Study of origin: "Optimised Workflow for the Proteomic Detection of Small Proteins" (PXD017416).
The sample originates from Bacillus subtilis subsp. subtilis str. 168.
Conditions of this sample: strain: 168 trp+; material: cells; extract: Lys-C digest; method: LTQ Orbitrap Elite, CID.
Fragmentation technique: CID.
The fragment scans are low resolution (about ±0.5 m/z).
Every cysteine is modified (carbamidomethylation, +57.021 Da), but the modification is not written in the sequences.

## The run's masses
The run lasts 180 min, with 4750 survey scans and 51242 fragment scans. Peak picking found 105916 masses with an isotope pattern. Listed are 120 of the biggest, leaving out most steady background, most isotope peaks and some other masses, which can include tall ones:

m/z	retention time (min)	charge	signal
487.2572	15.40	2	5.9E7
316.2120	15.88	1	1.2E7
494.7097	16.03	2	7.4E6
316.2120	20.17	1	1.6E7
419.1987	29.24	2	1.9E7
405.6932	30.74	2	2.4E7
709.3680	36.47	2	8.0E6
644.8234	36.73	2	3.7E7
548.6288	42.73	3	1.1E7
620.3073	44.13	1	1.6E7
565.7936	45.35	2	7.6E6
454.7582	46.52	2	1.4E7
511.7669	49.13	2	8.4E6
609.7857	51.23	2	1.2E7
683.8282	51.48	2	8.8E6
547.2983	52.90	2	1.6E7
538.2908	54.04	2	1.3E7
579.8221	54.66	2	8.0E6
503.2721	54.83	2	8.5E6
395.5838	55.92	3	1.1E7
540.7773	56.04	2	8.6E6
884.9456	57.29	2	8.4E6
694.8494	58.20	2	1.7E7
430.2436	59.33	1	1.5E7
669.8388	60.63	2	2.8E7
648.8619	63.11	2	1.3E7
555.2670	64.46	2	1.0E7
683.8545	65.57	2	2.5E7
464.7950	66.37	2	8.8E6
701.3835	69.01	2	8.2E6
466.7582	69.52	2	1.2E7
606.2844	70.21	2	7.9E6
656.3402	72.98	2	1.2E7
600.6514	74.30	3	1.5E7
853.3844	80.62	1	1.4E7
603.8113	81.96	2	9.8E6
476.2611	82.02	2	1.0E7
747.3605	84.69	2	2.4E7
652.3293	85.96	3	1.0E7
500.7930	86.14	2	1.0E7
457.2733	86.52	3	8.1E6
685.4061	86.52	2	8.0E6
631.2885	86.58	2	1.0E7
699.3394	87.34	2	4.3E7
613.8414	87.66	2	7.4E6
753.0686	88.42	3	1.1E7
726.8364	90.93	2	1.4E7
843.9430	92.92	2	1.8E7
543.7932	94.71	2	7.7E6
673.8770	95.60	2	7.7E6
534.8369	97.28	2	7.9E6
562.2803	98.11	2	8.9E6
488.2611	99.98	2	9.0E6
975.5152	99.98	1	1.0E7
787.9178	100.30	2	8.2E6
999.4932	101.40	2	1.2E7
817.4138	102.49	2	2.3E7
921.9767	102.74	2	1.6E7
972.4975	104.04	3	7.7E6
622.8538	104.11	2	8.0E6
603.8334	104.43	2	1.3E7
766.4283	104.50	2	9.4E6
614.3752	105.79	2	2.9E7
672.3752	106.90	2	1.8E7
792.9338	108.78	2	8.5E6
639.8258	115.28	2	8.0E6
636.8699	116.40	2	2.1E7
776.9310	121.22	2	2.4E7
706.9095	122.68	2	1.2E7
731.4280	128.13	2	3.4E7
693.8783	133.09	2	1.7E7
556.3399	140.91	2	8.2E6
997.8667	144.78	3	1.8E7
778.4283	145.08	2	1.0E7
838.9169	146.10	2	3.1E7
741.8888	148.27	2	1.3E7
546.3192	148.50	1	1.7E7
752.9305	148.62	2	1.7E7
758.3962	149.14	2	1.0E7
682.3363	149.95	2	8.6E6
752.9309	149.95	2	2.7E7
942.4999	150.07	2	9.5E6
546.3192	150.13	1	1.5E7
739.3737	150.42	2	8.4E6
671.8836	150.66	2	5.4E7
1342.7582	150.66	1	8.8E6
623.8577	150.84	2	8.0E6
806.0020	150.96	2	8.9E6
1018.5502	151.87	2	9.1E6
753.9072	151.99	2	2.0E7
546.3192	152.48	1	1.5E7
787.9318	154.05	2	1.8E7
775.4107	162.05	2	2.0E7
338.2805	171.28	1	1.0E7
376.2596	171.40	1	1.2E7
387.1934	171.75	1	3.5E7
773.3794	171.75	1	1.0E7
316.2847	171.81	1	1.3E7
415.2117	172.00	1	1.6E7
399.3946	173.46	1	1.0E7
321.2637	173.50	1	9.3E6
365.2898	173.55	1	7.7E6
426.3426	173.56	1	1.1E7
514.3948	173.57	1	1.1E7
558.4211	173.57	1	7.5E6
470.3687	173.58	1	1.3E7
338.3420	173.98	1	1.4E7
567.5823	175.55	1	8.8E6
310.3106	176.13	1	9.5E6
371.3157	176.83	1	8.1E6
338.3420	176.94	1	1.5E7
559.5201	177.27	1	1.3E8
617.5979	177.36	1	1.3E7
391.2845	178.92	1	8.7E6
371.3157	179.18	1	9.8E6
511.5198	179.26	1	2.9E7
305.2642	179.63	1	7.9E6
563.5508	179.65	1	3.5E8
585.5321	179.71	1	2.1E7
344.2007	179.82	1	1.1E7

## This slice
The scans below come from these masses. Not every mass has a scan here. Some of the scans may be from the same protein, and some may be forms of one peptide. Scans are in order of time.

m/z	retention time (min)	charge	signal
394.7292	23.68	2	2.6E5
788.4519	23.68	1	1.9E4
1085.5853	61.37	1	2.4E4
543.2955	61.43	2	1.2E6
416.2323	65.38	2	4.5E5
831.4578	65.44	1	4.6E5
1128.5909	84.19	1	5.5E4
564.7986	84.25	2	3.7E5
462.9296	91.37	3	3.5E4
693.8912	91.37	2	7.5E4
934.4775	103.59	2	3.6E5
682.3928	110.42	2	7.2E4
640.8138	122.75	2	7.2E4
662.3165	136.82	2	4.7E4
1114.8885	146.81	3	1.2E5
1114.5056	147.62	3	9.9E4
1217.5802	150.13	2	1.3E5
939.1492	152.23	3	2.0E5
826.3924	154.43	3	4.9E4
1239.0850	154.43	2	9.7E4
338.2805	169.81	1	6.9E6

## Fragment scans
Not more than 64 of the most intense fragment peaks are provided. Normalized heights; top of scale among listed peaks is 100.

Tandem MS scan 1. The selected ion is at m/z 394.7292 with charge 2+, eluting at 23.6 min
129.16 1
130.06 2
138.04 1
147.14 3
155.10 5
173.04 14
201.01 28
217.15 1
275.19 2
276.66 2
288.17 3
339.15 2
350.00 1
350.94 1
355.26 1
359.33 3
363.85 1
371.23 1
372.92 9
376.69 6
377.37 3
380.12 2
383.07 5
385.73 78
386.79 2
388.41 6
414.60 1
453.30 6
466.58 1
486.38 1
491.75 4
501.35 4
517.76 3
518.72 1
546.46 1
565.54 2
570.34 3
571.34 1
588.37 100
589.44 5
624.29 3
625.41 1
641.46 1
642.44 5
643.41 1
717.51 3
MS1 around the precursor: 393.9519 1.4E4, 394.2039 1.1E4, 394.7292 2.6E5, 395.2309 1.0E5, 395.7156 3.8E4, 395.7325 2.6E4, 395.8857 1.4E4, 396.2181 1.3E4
Peptide matches:
- AESILQK | 0.99
Source protein: Uncharacterized oxidoreductase YkwC (ykwC, O34948)
Fragment assignments:
| m/z | ion |
|---|---|
| 588.37 | y5+ |
| 385.73 | parent-H2O++ |
| 201.01 | b2+ |
| 173.04 | a2+ |
| 388.41 | y3+ |
| 642.44 | b6+ |
| 589.44 | y5+ isotope |
| 501.35 | y4+ |
| 147.14 | y1+ |
| 624.29 | b6-H2O+ |
| 717.51 | y6+ |
| 570.34 | y5-H2O+ |
| 288.17 | b3+ |
| 359.33 | y6++ |
| 643.41 | b6+ isotope |

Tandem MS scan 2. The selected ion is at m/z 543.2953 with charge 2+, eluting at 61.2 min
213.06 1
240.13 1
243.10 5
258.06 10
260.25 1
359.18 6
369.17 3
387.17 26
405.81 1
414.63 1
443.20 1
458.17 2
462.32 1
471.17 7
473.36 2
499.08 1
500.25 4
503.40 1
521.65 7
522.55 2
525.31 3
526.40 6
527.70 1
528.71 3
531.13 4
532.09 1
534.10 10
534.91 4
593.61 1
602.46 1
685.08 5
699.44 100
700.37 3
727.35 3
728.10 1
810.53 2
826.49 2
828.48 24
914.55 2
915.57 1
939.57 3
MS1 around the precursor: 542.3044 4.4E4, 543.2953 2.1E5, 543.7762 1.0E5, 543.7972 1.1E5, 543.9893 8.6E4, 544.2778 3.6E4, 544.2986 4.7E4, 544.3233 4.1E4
Peptide matches:
- SGLEPENVLK | 0.99
Source protein: Uncharacterized oxidoreductase YkwC (ykwC, O34948)
Fragment assignments:
| m/z | ion |
|---|---|
| 699.44 | y6+ |
| 387.17 | b4+ |
| 828.48 | y7+ |
| 534.10 | parent-H2O++ |
| 258.06 | b3+ |
| 243.10 | y2-NH3+ |
| 939.57 | b9+ |
| 369.17 | b4-H2O+ |
| 700.37 | y6+ isotope |
| 727.35 | b7+ |

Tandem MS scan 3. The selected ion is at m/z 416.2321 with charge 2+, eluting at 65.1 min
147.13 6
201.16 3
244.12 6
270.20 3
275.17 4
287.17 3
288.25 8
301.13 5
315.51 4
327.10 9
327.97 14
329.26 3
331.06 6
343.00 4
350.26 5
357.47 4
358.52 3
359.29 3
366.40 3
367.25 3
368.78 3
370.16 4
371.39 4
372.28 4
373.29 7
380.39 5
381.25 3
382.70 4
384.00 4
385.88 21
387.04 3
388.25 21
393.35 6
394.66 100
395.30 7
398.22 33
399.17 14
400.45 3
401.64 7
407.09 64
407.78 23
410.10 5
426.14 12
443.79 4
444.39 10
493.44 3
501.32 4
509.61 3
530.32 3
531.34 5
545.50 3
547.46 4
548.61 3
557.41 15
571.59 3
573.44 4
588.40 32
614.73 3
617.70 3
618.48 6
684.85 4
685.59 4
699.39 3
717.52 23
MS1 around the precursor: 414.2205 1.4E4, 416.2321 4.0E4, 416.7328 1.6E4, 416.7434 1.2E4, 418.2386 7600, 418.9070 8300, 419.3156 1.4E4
Relative to scan 1, this peptide measures about 43.01 Da heavier. Recurring here: scan 1's y1+, y3+, y4+, y5+ and y6+. Shifted by that mass: that scan's b2+ to 244.12, b3+ to 331.06.
Peptide matches:
- [Carbamyl]-AESILQK | 0.90
Source protein: Uncharacterized oxidoreductase YkwC (ykwC, O34948)
Fragment assignments:
| m/z | ion |
|---|---|
| 407.09 | parent-H2O++ |
| 588.40 | y5+ |
| 717.52 | y6+ |
| 388.25 | y3+ |
| 557.41 | b5+ |
| 426.14 | b4-H2O+ |
| 444.39 | b4+ |
| 331.06 | b3+ |
| 147.13 | y1+ |
| 244.12 | b2+ |
| 501.32 | y4+ |
| 275.17 | y2+ |
| 699.39 | y6-H2O+ |

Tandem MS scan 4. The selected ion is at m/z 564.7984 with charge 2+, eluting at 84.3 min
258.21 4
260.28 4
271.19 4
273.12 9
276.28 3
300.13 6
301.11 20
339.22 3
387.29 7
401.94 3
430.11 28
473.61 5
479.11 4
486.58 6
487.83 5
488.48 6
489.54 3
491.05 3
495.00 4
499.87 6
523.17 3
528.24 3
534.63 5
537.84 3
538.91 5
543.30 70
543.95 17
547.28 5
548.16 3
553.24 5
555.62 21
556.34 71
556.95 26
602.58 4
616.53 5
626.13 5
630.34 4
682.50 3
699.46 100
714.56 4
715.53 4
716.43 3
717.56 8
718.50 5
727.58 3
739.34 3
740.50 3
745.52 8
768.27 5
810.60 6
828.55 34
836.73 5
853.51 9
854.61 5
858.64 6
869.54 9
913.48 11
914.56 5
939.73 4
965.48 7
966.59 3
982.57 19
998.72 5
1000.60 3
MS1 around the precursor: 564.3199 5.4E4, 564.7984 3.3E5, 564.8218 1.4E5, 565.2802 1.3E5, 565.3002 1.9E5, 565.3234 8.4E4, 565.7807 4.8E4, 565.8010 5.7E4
Compared with scan 2, the neutral mass is about 43.01 Da heavier. Recurring here: scan 2's y6+ and y7+. Moved by the same mass: that scan's b3+ to 301.11, b4+ to 430.11, b9+ to 982.57.
Peptide matches:
- [Carbamyl]-SGLEPENVLK | 0.90
Source protein: Uncharacterized oxidoreductase YkwC (ykwC, O34948)
Fragment assignments:
| m/z | ion |
|---|---|
| 699.46 | y6+ |
| 828.55 | y7+ |
| 430.11 | b4+ |
| 555.62 | parent-H2O++ |
| 301.11 | b3+ |
| 982.57 | b9+ |
| 869.54 | b8+ |
| 273.12 | a3+ |
| 965.48 | b9-NH3+ |
| 810.60 | y7-H2O+ |
| 998.72 | y9+ |
| 260.28 | y2+ |
| 966.59 | b9-NH3+ isotope |
| 682.50 | y6-NH3+ |

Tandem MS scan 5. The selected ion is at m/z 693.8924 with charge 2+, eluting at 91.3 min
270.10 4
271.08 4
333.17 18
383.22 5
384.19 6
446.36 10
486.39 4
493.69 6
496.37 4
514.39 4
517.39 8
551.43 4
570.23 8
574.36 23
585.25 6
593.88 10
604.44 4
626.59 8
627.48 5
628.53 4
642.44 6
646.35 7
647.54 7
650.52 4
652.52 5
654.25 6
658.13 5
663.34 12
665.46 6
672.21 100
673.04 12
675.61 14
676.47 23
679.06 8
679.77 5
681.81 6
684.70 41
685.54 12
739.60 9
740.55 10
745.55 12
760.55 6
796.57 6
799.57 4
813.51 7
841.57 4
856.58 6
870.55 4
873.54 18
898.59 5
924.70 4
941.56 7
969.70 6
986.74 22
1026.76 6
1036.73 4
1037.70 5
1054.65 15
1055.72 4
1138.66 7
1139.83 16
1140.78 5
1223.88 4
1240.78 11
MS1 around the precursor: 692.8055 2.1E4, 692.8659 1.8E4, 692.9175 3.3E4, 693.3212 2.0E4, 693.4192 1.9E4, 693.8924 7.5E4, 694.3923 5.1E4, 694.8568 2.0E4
Relative to scan 1, this peptide measures about 598.33 Da heavier. Shared peaks include that scan's b6+. Shifted by that mass: that scan's y1+ to 745.55 (y6+ here), y3+ to 986.74 (y8+ here).
Peptide matches:
- AESILQK[Carbamyl]GAIWK | 0.90
Source protein: Uncharacterized oxidoreductase YkwC (ykwC, O34948)
Fragment assignments:
| m/z | ion |
|---|---|
| 684.70 | parent-H2O++ |
| 574.36 | y5+ |
| 986.74 | y8+ |
| 873.54 | y7+ |
| 333.17 | y2+ |
| 1054.65 | b10+ |
| 745.55 | y6+ |
| 1240.78 | b11+ |
| 593.88 | y10++ |
| 446.36 | y3+ |
| 517.39 | y4+ |
| 941.56 | b9+ |
| 813.51 | b7+ |
| 856.58 | y7-NH3+ |
| 642.44 | b6+ |
| 969.70 | y8-NH3+ |
| 796.57 | b7-NH3+ |
| 1037.70 | b10-NH3+ |
| 383.22 | b4-H2O+ |
| 1055.72 | b10+ isotope |
| 514.39 | b5+ |
| 486.39 | a5+ |
| 870.55 | b8+ |
| 496.37 | b5-H2O+ |
| 270.10 | b3-H2O+ |
| 1036.73 | b10-H2O+ |

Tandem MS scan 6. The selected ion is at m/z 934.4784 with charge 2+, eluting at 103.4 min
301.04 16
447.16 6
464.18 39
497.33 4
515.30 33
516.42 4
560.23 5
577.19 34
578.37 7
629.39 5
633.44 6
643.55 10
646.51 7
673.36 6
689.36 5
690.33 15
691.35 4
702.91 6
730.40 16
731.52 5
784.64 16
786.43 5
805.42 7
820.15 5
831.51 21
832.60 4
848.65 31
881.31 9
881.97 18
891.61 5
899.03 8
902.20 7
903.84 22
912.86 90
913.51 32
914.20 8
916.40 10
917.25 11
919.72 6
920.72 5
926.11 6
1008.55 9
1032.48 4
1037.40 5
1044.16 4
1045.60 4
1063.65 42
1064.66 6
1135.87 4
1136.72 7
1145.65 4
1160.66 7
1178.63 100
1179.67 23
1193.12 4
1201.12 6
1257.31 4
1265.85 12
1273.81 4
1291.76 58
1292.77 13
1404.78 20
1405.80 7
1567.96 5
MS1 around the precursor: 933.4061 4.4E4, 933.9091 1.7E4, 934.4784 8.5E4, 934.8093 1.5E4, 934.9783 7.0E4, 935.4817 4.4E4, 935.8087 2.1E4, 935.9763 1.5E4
Peptide matches:
- [Carbamyl]-EGAYLIDMTTSKPSLAK | 0.90
Source protein: Uncharacterized oxidoreductase YkwC (ykwC, O34948)
Fragment assignments:
| m/z | ion |
|---|---|
| 1178.63 | y11+ |
| 1291.76 | y12+ |
| 1063.65 | y10+ |
| 464.18 | b4+ |
| 577.19 | b5+ |
| 515.30 | y5+ |
| 848.65 | y16++ |
| 1179.67 | y11+ isotope |
| 831.51 | y8+ |
| 1404.78 | y13+ |
| 730.40 | y7+ |
| 784.64 | y14++ |
| 301.04 | b3+ |
| 690.33 | b6+ |
| 1292.77 | y12+ isotope |
| 643.55 | y6+ |
| 646.51 | y12++ |
| 1405.80 | y13+ isotope |
| 805.42 | b7+ |
| 1160.66 | y11-H2O+ |
| 578.37 | b5+ isotope |
| 702.91 | y13++ |
| 673.36 | b6-NH3+ |
| 1064.66 | y10+ isotope |
| 447.16 | b4-NH3+ |
| 1567.96 | y14+ |
| 560.23 | b5-NH3+ |
| 1037.40 | b9+ |
| 820.15 | y15++ |
| 731.52 | y7+ isotope |
| 1273.81 | y12-H2O+ |
| 691.35 | b6+ isotope |
| 516.42 | y5+ isotope |
| 497.33 | y5-H2O+ |
| 1045.60 | y10-H2O+ |
| 832.60 | y8+ isotope |

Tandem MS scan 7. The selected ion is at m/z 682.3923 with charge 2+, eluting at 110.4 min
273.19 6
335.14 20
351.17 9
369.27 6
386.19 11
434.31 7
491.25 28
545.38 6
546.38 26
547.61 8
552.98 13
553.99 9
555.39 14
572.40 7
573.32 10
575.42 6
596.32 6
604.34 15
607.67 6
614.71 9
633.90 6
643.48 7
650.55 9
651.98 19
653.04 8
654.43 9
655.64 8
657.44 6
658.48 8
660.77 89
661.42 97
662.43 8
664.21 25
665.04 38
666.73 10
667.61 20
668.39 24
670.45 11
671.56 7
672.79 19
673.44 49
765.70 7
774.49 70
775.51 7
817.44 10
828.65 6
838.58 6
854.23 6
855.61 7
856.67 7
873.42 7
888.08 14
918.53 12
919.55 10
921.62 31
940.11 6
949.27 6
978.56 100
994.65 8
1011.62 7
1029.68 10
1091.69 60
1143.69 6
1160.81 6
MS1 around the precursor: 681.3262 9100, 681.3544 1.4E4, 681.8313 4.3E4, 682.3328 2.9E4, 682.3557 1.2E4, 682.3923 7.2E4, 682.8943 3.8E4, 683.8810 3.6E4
Peptide matches:
- [Carbamyl]-KTIGFIGLGVMGK | 0.70
- K[Carbamyl]TIGFIGLGVMGK | 0.20
Too few site-determining ions to place the modification firmly.
Source protein: Uncharacterized oxidoreductase YkwC (ykwC, O34948)
Fragment assignments, taking the likeliest candidate:
| m/z | ion |
|---|---|
| 978.56 | y10+ |
| 661.42 | y7+ |
| 774.49 | y8+ |
| 1091.69 | y11+ |
| 673.44 | parent-H2O++ |
| 921.62 | y9+ |
| 491.25 | y5+ |
| 546.38 | y11++ |
| 335.14 | y3+ |
| 604.34 | y6+ |
| 386.19 | b3+ |
| 1029.68 | b10+ |
| 573.32 | b5-NH3+ |
| 662.43 | y7+ isotope |
| 1011.62 | b10-H2O+ |
| 434.31 | y4+ |
| 572.40 | b5-H2O+ |
| 775.51 | y8+ isotope |
| 855.61 | b8-H2O+ |
| 873.42 | b8+ |
| 273.19 | b2+ |
| 369.27 | b3-NH3+ |
| 1160.81 | b11+ |
| 1143.69 | b11-NH3+ |

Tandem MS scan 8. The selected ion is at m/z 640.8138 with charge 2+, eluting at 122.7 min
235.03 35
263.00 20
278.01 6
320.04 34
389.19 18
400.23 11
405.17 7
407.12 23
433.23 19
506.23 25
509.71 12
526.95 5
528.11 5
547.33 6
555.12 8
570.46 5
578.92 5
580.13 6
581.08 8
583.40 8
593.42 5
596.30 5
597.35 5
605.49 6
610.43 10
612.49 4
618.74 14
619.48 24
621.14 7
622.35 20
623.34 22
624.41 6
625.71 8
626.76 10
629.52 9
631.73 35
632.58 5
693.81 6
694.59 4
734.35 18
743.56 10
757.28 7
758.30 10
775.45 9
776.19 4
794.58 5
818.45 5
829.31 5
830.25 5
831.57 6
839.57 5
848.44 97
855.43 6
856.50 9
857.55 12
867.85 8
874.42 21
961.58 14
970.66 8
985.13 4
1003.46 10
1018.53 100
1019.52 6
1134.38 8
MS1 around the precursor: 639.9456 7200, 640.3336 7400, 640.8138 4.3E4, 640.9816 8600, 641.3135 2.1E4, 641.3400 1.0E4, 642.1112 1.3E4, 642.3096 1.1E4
Peptide matches:
- DFGLNDIVEMK | 0.99
Source protein: Uncharacterized protein YyzM (yyzM, C0H3V8)
Fragment assignments:
| m/z | ion |
|---|---|
| 1018.53 | y9+ |
| 848.44 | y7+ |
| 631.73 | parent-H2O++ |
| 235.03 | a2+ |
| 320.04 | b3+ |
| 506.23 | y4+ |
| 619.48 | y5+ |
| 407.12 | y3+ |
| 874.42 | b8+ |
| 263.00 | b2+ |
| 433.23 | b4+ |
| 734.35 | y6+ |
| 389.19 | y3-H2O+ |
| 961.58 | y8+ |
| 509.71 | y9++ |
| 758.30 | b7-NH3+ |
| 1003.46 | b9+ |
| 856.50 | b8-H2O+ |
| 775.45 | b7+ |
| 583.40 | y10++ |
| 1134.38 | b10+ |
| 405.17 | a4+ |
| 757.28 | b7-H2O+ |
| 278.01 | y2+ |
| 1019.52 | y9+ isotope |
| 547.33 | b5+ |

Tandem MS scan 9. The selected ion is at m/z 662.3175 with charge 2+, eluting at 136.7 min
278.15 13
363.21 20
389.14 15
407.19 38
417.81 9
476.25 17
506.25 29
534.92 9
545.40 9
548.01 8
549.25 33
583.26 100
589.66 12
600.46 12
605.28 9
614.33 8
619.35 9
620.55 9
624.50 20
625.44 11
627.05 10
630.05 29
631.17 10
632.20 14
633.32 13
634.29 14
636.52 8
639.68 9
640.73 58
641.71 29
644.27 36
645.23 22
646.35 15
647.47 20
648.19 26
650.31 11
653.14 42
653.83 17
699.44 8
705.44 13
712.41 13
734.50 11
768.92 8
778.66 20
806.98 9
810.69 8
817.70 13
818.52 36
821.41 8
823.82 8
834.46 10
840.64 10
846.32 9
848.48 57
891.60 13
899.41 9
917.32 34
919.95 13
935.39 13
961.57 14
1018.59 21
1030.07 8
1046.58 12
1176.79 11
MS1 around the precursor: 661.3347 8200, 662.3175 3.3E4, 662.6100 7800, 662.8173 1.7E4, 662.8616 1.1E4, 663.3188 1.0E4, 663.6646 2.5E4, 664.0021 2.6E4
Relative to scan 8, the neutral mass is about 43.01 Da heavier. Shared peaks include scan 8's y3+, y4+, y5+, y6+, y7+, y8+, y9+ and y10++. Shifted by that mass: scan 8's b3+ to 363.21, b4+ to 476.25, b7+ to 818.52, b9+ to 1046.58.
Peptide matches:
- [Carbamyl]-DFGLNDIVEMK | 0.90
Source protein: Uncharacterized protein YyzM (yyzM, C0H3V8)
Fragment assignments:
| m/z | ion |
|---|---|
| 583.26 | y10++ |
| 848.48 | y7+ |
| 653.14 | parent-H2O++ |
| 407.19 | y3+ |
| 818.52 | b7+ |
| 506.25 | y4+ |
| 1018.59 | y9+ |
| 363.21 | b3+ |
| 476.25 | b4+ |
| 961.57 | y8+ |
| 278.15 | a2+ or y2+ |
| 705.44 | b6+ |
| 1046.58 | b9+ |
| 734.50 | y6+ |
| 619.35 | y5+ |
| 899.41 | b8-H2O+ |

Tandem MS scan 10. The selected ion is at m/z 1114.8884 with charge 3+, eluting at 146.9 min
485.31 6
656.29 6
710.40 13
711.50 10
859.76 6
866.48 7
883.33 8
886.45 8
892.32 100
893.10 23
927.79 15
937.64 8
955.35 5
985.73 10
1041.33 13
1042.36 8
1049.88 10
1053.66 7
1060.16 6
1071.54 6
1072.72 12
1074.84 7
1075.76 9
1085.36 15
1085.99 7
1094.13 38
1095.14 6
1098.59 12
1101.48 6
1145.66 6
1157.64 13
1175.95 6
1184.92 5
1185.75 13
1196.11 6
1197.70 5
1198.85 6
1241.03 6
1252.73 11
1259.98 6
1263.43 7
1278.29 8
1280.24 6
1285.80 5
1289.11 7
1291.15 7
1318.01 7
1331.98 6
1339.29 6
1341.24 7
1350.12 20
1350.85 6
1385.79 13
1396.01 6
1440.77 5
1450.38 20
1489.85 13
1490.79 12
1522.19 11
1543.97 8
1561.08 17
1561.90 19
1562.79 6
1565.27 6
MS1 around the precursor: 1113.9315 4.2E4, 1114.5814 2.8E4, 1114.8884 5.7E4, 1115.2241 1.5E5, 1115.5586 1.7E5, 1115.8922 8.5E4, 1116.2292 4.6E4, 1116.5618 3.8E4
Peptide matches:
- [Carbamyl]-SITTGAAGSWSLSNLAPRMLQGNFEPGFYVK | 0.35
Source protein: Uncharacterized oxidoreductase YkwC (ykwC, O34948), if the peptide is right
Fragment assignments:
| m/z | ion |
|---|---|
| 892.32 | y15++ |
| 1350.12 | y24++ |
| 1561.90 | b16+ isotope |
| 1561.08 | b16+ |
| 927.79 | y16++ |
| 710.40 | y6+ |
| 1041.33 | y18++ |
| 1157.64 | y10+ |
| 1489.85 | b15+ |
| 1490.79 | b15+ isotope |
| 1252.73 | b24++ |
| 1075.76 | y19-H2O++ |
| 485.31 | b5-H2O+ |
| 1184.92 | y21++ |
| 1285.80 | y11+ |

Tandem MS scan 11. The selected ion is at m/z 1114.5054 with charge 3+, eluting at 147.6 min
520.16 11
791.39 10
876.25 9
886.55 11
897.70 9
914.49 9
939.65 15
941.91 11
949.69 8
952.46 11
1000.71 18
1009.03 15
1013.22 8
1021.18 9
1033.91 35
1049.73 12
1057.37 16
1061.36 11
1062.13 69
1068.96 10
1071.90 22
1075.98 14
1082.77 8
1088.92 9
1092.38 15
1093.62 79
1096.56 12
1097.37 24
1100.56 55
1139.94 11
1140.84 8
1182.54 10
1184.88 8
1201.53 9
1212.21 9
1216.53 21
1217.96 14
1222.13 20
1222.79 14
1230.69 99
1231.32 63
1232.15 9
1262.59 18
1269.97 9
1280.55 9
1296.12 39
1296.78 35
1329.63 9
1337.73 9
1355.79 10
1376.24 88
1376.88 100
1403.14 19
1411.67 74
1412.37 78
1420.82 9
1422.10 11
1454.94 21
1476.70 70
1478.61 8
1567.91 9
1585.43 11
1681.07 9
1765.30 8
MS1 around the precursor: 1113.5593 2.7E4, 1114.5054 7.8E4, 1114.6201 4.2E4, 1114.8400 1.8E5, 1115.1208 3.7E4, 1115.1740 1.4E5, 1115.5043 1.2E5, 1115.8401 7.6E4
Peptide matches:
- [Carbamyl]-EAFEACMPIFSLMGENIQYQGPAGSGQHTK | 0.35
Source protein: Uncharacterized oxidoreductase YkwC (ykwC, O34948), if the peptide is right
Fragment assignments:
| m/z | ion |
|---|---|
| 1230.69 | y12+ or y23++ |
| 1376.24 | y25++ |
| 1411.67 | y26++ |
| 1296.12 | y24++ |
| 1033.91 | y28+++ |
| 1057.37 | y29+++ |
| 1092.38 | b9+ |
| 939.65 | y10+ |
| 886.55 | y17++ |
| 520.16 | b4+ |
| 1585.43 | y29++ |
| 941.91 | y26+++ |
| 1182.54 | y22++ |

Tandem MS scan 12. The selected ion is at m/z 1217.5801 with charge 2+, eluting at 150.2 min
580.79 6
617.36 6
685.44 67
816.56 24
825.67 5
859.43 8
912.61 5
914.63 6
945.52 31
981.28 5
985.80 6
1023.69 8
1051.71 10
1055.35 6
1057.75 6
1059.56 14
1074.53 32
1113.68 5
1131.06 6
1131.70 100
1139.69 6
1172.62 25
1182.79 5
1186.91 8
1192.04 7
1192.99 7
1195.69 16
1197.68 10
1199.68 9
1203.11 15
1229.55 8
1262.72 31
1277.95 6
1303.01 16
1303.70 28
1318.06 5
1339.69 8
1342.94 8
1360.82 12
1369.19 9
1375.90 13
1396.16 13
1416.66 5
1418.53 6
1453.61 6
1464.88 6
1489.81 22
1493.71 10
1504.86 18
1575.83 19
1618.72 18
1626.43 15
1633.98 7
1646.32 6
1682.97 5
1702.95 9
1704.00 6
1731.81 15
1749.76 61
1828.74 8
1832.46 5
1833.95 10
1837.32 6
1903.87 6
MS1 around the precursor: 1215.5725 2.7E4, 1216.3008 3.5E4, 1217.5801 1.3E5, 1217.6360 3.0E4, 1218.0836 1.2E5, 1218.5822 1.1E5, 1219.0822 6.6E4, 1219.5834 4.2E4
Peptide matches:
- DMGIALEEAELMGEEMPGLSLAK | 0.99
Source protein: Uncharacterized oxidoreductase YkwC (ykwC, O34948)
Fragment assignments:
| m/z | ion |
|---|---|
| 1131.70 | y11+ |
| 685.44 | y7+ |
| 1749.76 | b16+ |
| 1074.53 | y10+ |
| 1262.72 | y12+ |
| 945.52 | y9+ |
| 1303.70 | b12+ |
| 1172.62 | b11+ |
| 816.56 | y8+ |
| 1489.81 | b14+ |
| 1575.83 | y15+ |
| 1618.72 | b15+ |
| 1504.86 | y14+ |
| 1731.81 | b16-H2O+ |
| 1059.56 | b10+ |
| 1375.90 | y13+ |
| 1360.82 | b13+ |
| 1833.95 | y17+ |
| 859.43 | b8+ |
| 1828.74 | b17-H2O+ |
| 1903.87 | b18+ |
| 912.61 | b9-H2O+ |
| 1113.68 | y11-H2O+ |

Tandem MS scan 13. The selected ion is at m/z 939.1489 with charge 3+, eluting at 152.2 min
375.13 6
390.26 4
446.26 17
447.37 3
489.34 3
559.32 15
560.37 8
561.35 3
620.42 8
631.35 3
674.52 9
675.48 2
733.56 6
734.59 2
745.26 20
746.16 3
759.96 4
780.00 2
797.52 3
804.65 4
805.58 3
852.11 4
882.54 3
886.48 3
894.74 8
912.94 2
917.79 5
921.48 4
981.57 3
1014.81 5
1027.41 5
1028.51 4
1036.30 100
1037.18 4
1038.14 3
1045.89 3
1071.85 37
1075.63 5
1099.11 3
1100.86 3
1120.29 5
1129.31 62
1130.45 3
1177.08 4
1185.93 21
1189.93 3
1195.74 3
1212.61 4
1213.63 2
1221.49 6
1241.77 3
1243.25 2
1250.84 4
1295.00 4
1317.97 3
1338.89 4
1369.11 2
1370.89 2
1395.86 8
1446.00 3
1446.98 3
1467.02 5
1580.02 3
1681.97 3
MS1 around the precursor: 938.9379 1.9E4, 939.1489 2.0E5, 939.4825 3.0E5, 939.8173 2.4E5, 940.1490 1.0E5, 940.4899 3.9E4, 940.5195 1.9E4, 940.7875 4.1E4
Peptide matches:
- [Carbamyl]-ALFALDAPVSGGDIGAQNGTLAIMVGGEK | 0.90
Source protein: Uncharacterized oxidoreductase YkwC (ykwC, O34948)
Fragment assignments:
| m/z | ion |
|---|---|
| 1036.30 | y22++ |
| 1129.31 | y24++ |
| 1071.85 | y23++ |
| 1185.93 | y25++ |
| 745.26 | b7+ |
| 446.26 | b4+ |
| 559.32 | b5+ |
| 674.52 | b6+ |
| 620.42 | y6+ |
| 894.74 | y19++ |
| 375.13 | b3+ |
| 1221.49 | y26++ |
| 733.56 | y7+ |
| 1075.63 | y11+ |
| 804.65 | y8+ |
| 1295.00 | y27++ |
| 390.26 | y4+ |
| 1446.00 | y15+ |
| 489.34 | y5+ |
| 746.16 | b7+ isotope |
| 447.37 | b4+ isotope |
| 1446.98 | y15+ isotope |
| 734.59 | y7+ isotope |
| 780.00 | y16++ |
| 675.48 | b6+ isotope |

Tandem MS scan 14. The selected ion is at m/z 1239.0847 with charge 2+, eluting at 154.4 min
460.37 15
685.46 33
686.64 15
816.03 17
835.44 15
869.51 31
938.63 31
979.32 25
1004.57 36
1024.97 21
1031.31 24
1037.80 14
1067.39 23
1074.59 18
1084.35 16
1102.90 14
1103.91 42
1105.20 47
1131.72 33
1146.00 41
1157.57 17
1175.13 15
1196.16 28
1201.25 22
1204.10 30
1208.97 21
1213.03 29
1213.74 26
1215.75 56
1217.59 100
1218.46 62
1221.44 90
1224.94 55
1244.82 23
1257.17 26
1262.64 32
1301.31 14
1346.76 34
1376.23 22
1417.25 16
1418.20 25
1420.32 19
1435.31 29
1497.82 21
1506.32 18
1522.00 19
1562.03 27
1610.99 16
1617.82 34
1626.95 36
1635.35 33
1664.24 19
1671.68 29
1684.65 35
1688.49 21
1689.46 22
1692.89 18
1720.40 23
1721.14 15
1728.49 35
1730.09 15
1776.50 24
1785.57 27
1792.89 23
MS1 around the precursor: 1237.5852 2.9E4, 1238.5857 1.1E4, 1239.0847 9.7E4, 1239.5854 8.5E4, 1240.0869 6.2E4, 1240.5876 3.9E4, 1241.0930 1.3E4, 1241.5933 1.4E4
Peptide matches:
- [Carbamyl]-DMGIALEEAELMGEEMPGLSLAK | 0.35
Source protein: Uncharacterized oxidoreductase YkwC (ykwC, O34948), if the peptide is right
Fragment assignments:
| m/z | ion |
|---|---|
| 1215.75 | b11+ |
| 1346.76 | b12+ |
| 1131.72 | y11+ |
| 685.46 | y7+ |
| 1262.64 | y12+ |
| 1244.82 | y12-H2O+ |
| 1792.89 | b16+ |
| 1074.59 | y10+ or a10+ |
| 686.64 | y7+ isotope |
| 460.37 | b4+ |

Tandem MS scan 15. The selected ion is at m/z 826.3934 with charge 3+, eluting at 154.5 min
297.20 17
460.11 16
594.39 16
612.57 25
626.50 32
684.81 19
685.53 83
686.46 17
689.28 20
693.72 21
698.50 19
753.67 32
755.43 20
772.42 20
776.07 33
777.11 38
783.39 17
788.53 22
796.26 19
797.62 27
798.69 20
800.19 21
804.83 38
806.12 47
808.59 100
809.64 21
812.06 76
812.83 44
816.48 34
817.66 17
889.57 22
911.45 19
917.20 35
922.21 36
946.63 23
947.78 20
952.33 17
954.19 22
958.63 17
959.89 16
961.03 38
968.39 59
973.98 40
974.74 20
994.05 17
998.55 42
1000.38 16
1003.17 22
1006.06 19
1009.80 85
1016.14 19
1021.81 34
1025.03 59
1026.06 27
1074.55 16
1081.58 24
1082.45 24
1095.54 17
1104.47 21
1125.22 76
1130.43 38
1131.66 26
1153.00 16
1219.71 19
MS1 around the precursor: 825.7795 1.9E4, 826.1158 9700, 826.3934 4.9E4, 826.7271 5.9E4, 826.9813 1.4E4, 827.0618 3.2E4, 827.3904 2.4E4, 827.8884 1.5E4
Peptide matches:
- [Carbamyl]-DMGIALEEAELMGEEMPGLSLAK | 0.35
Source protein: Uncharacterized oxidoreductase YkwC (ykwC, O34948), if the peptide is right
Fragment assignments:
| m/z | ion |
|---|---|
| 1009.80 | y19++ |
| 685.53 | y7+ |
| 973.98 | b18++ or y18++ |
| 1130.43 | b21++ |
| 816.48 | y8+ |
| 1021.81 | b19-H2O++ |
| 788.53 | y15++ |
| 755.43 | b7-H2O+ |
| 817.66 | y8+ isotope |
| 686.46 | y7+ isotope |
| 1074.55 | y10+ |
| 460.11 | b4+ |

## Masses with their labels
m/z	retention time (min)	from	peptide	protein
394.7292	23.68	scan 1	AESILQK	ykwC
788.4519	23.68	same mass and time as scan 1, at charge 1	AESILQK	ykwC
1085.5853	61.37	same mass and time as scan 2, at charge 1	SGLEPENVLK	ykwC
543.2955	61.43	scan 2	SGLEPENVLK	ykwC
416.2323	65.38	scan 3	[Carbamyl]-AESILQK	ykwC
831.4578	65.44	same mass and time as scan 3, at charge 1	[Carbamyl]-AESILQK	ykwC
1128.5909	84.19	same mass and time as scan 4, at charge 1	[Carbamyl]-SGLEPENVLK	ykwC
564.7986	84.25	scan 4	[Carbamyl]-SGLEPENVLK	ykwC
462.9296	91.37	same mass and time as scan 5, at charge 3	AESILQK[Carbamyl]GAIWK	ykwC
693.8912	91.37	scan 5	AESILQK[Carbamyl]GAIWK	ykwC
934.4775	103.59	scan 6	[Carbamyl]-EGAYLIDMTTSKPSLAK	ykwC
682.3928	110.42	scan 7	[Carbamyl]-KTIGFIGLGVMGK (site uncertain)	ykwC
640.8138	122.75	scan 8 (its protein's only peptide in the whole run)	DFGLNDIVEMK	yyzM (rests on one peptide)
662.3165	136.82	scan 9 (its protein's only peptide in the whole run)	[Carbamyl]-DFGLNDIVEMK	yyzM (rests on one peptide)
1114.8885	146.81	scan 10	[Carbamyl]-SITTGAAGSWSLSNLAPRMLQGNFEPGFYVK (only a guess)	ykwC, if the peptide is right
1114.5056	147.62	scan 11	[Carbamyl]-EAFEACMPIFSLMGENIQYQGPAGSGQHTK (only a guess)	ykwC, if the peptide is right
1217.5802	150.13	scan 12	DMGIALEEAELMGEEMPGLSLAK	ykwC
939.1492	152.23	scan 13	[Carbamyl]-ALFALDAPVSGGDIGAQNGTLAIMVGGEK	ykwC
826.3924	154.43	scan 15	[Carbamyl]-DMGIALEEAELMGEEMPGLSLAK (only a guess)	ykwC, if the peptide is right
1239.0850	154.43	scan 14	[Carbamyl]-DMGIALEEAELMGEEMPGLSLAK (only a guess)	ykwC, if the peptide is right
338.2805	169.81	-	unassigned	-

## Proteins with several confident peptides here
- Scans 1, 2, 3, 4, 5, 6, 7, 12 and 13: 7 peptides of Uncharacterized oxidoreductase YkwC (ykwC, O34948). These scans cover residues 3-15, 38-49, 88-104, 114-142, 196-205 and 241-263 of its 288 residues. Scans 10, 11, 14 and 15 may belong here too.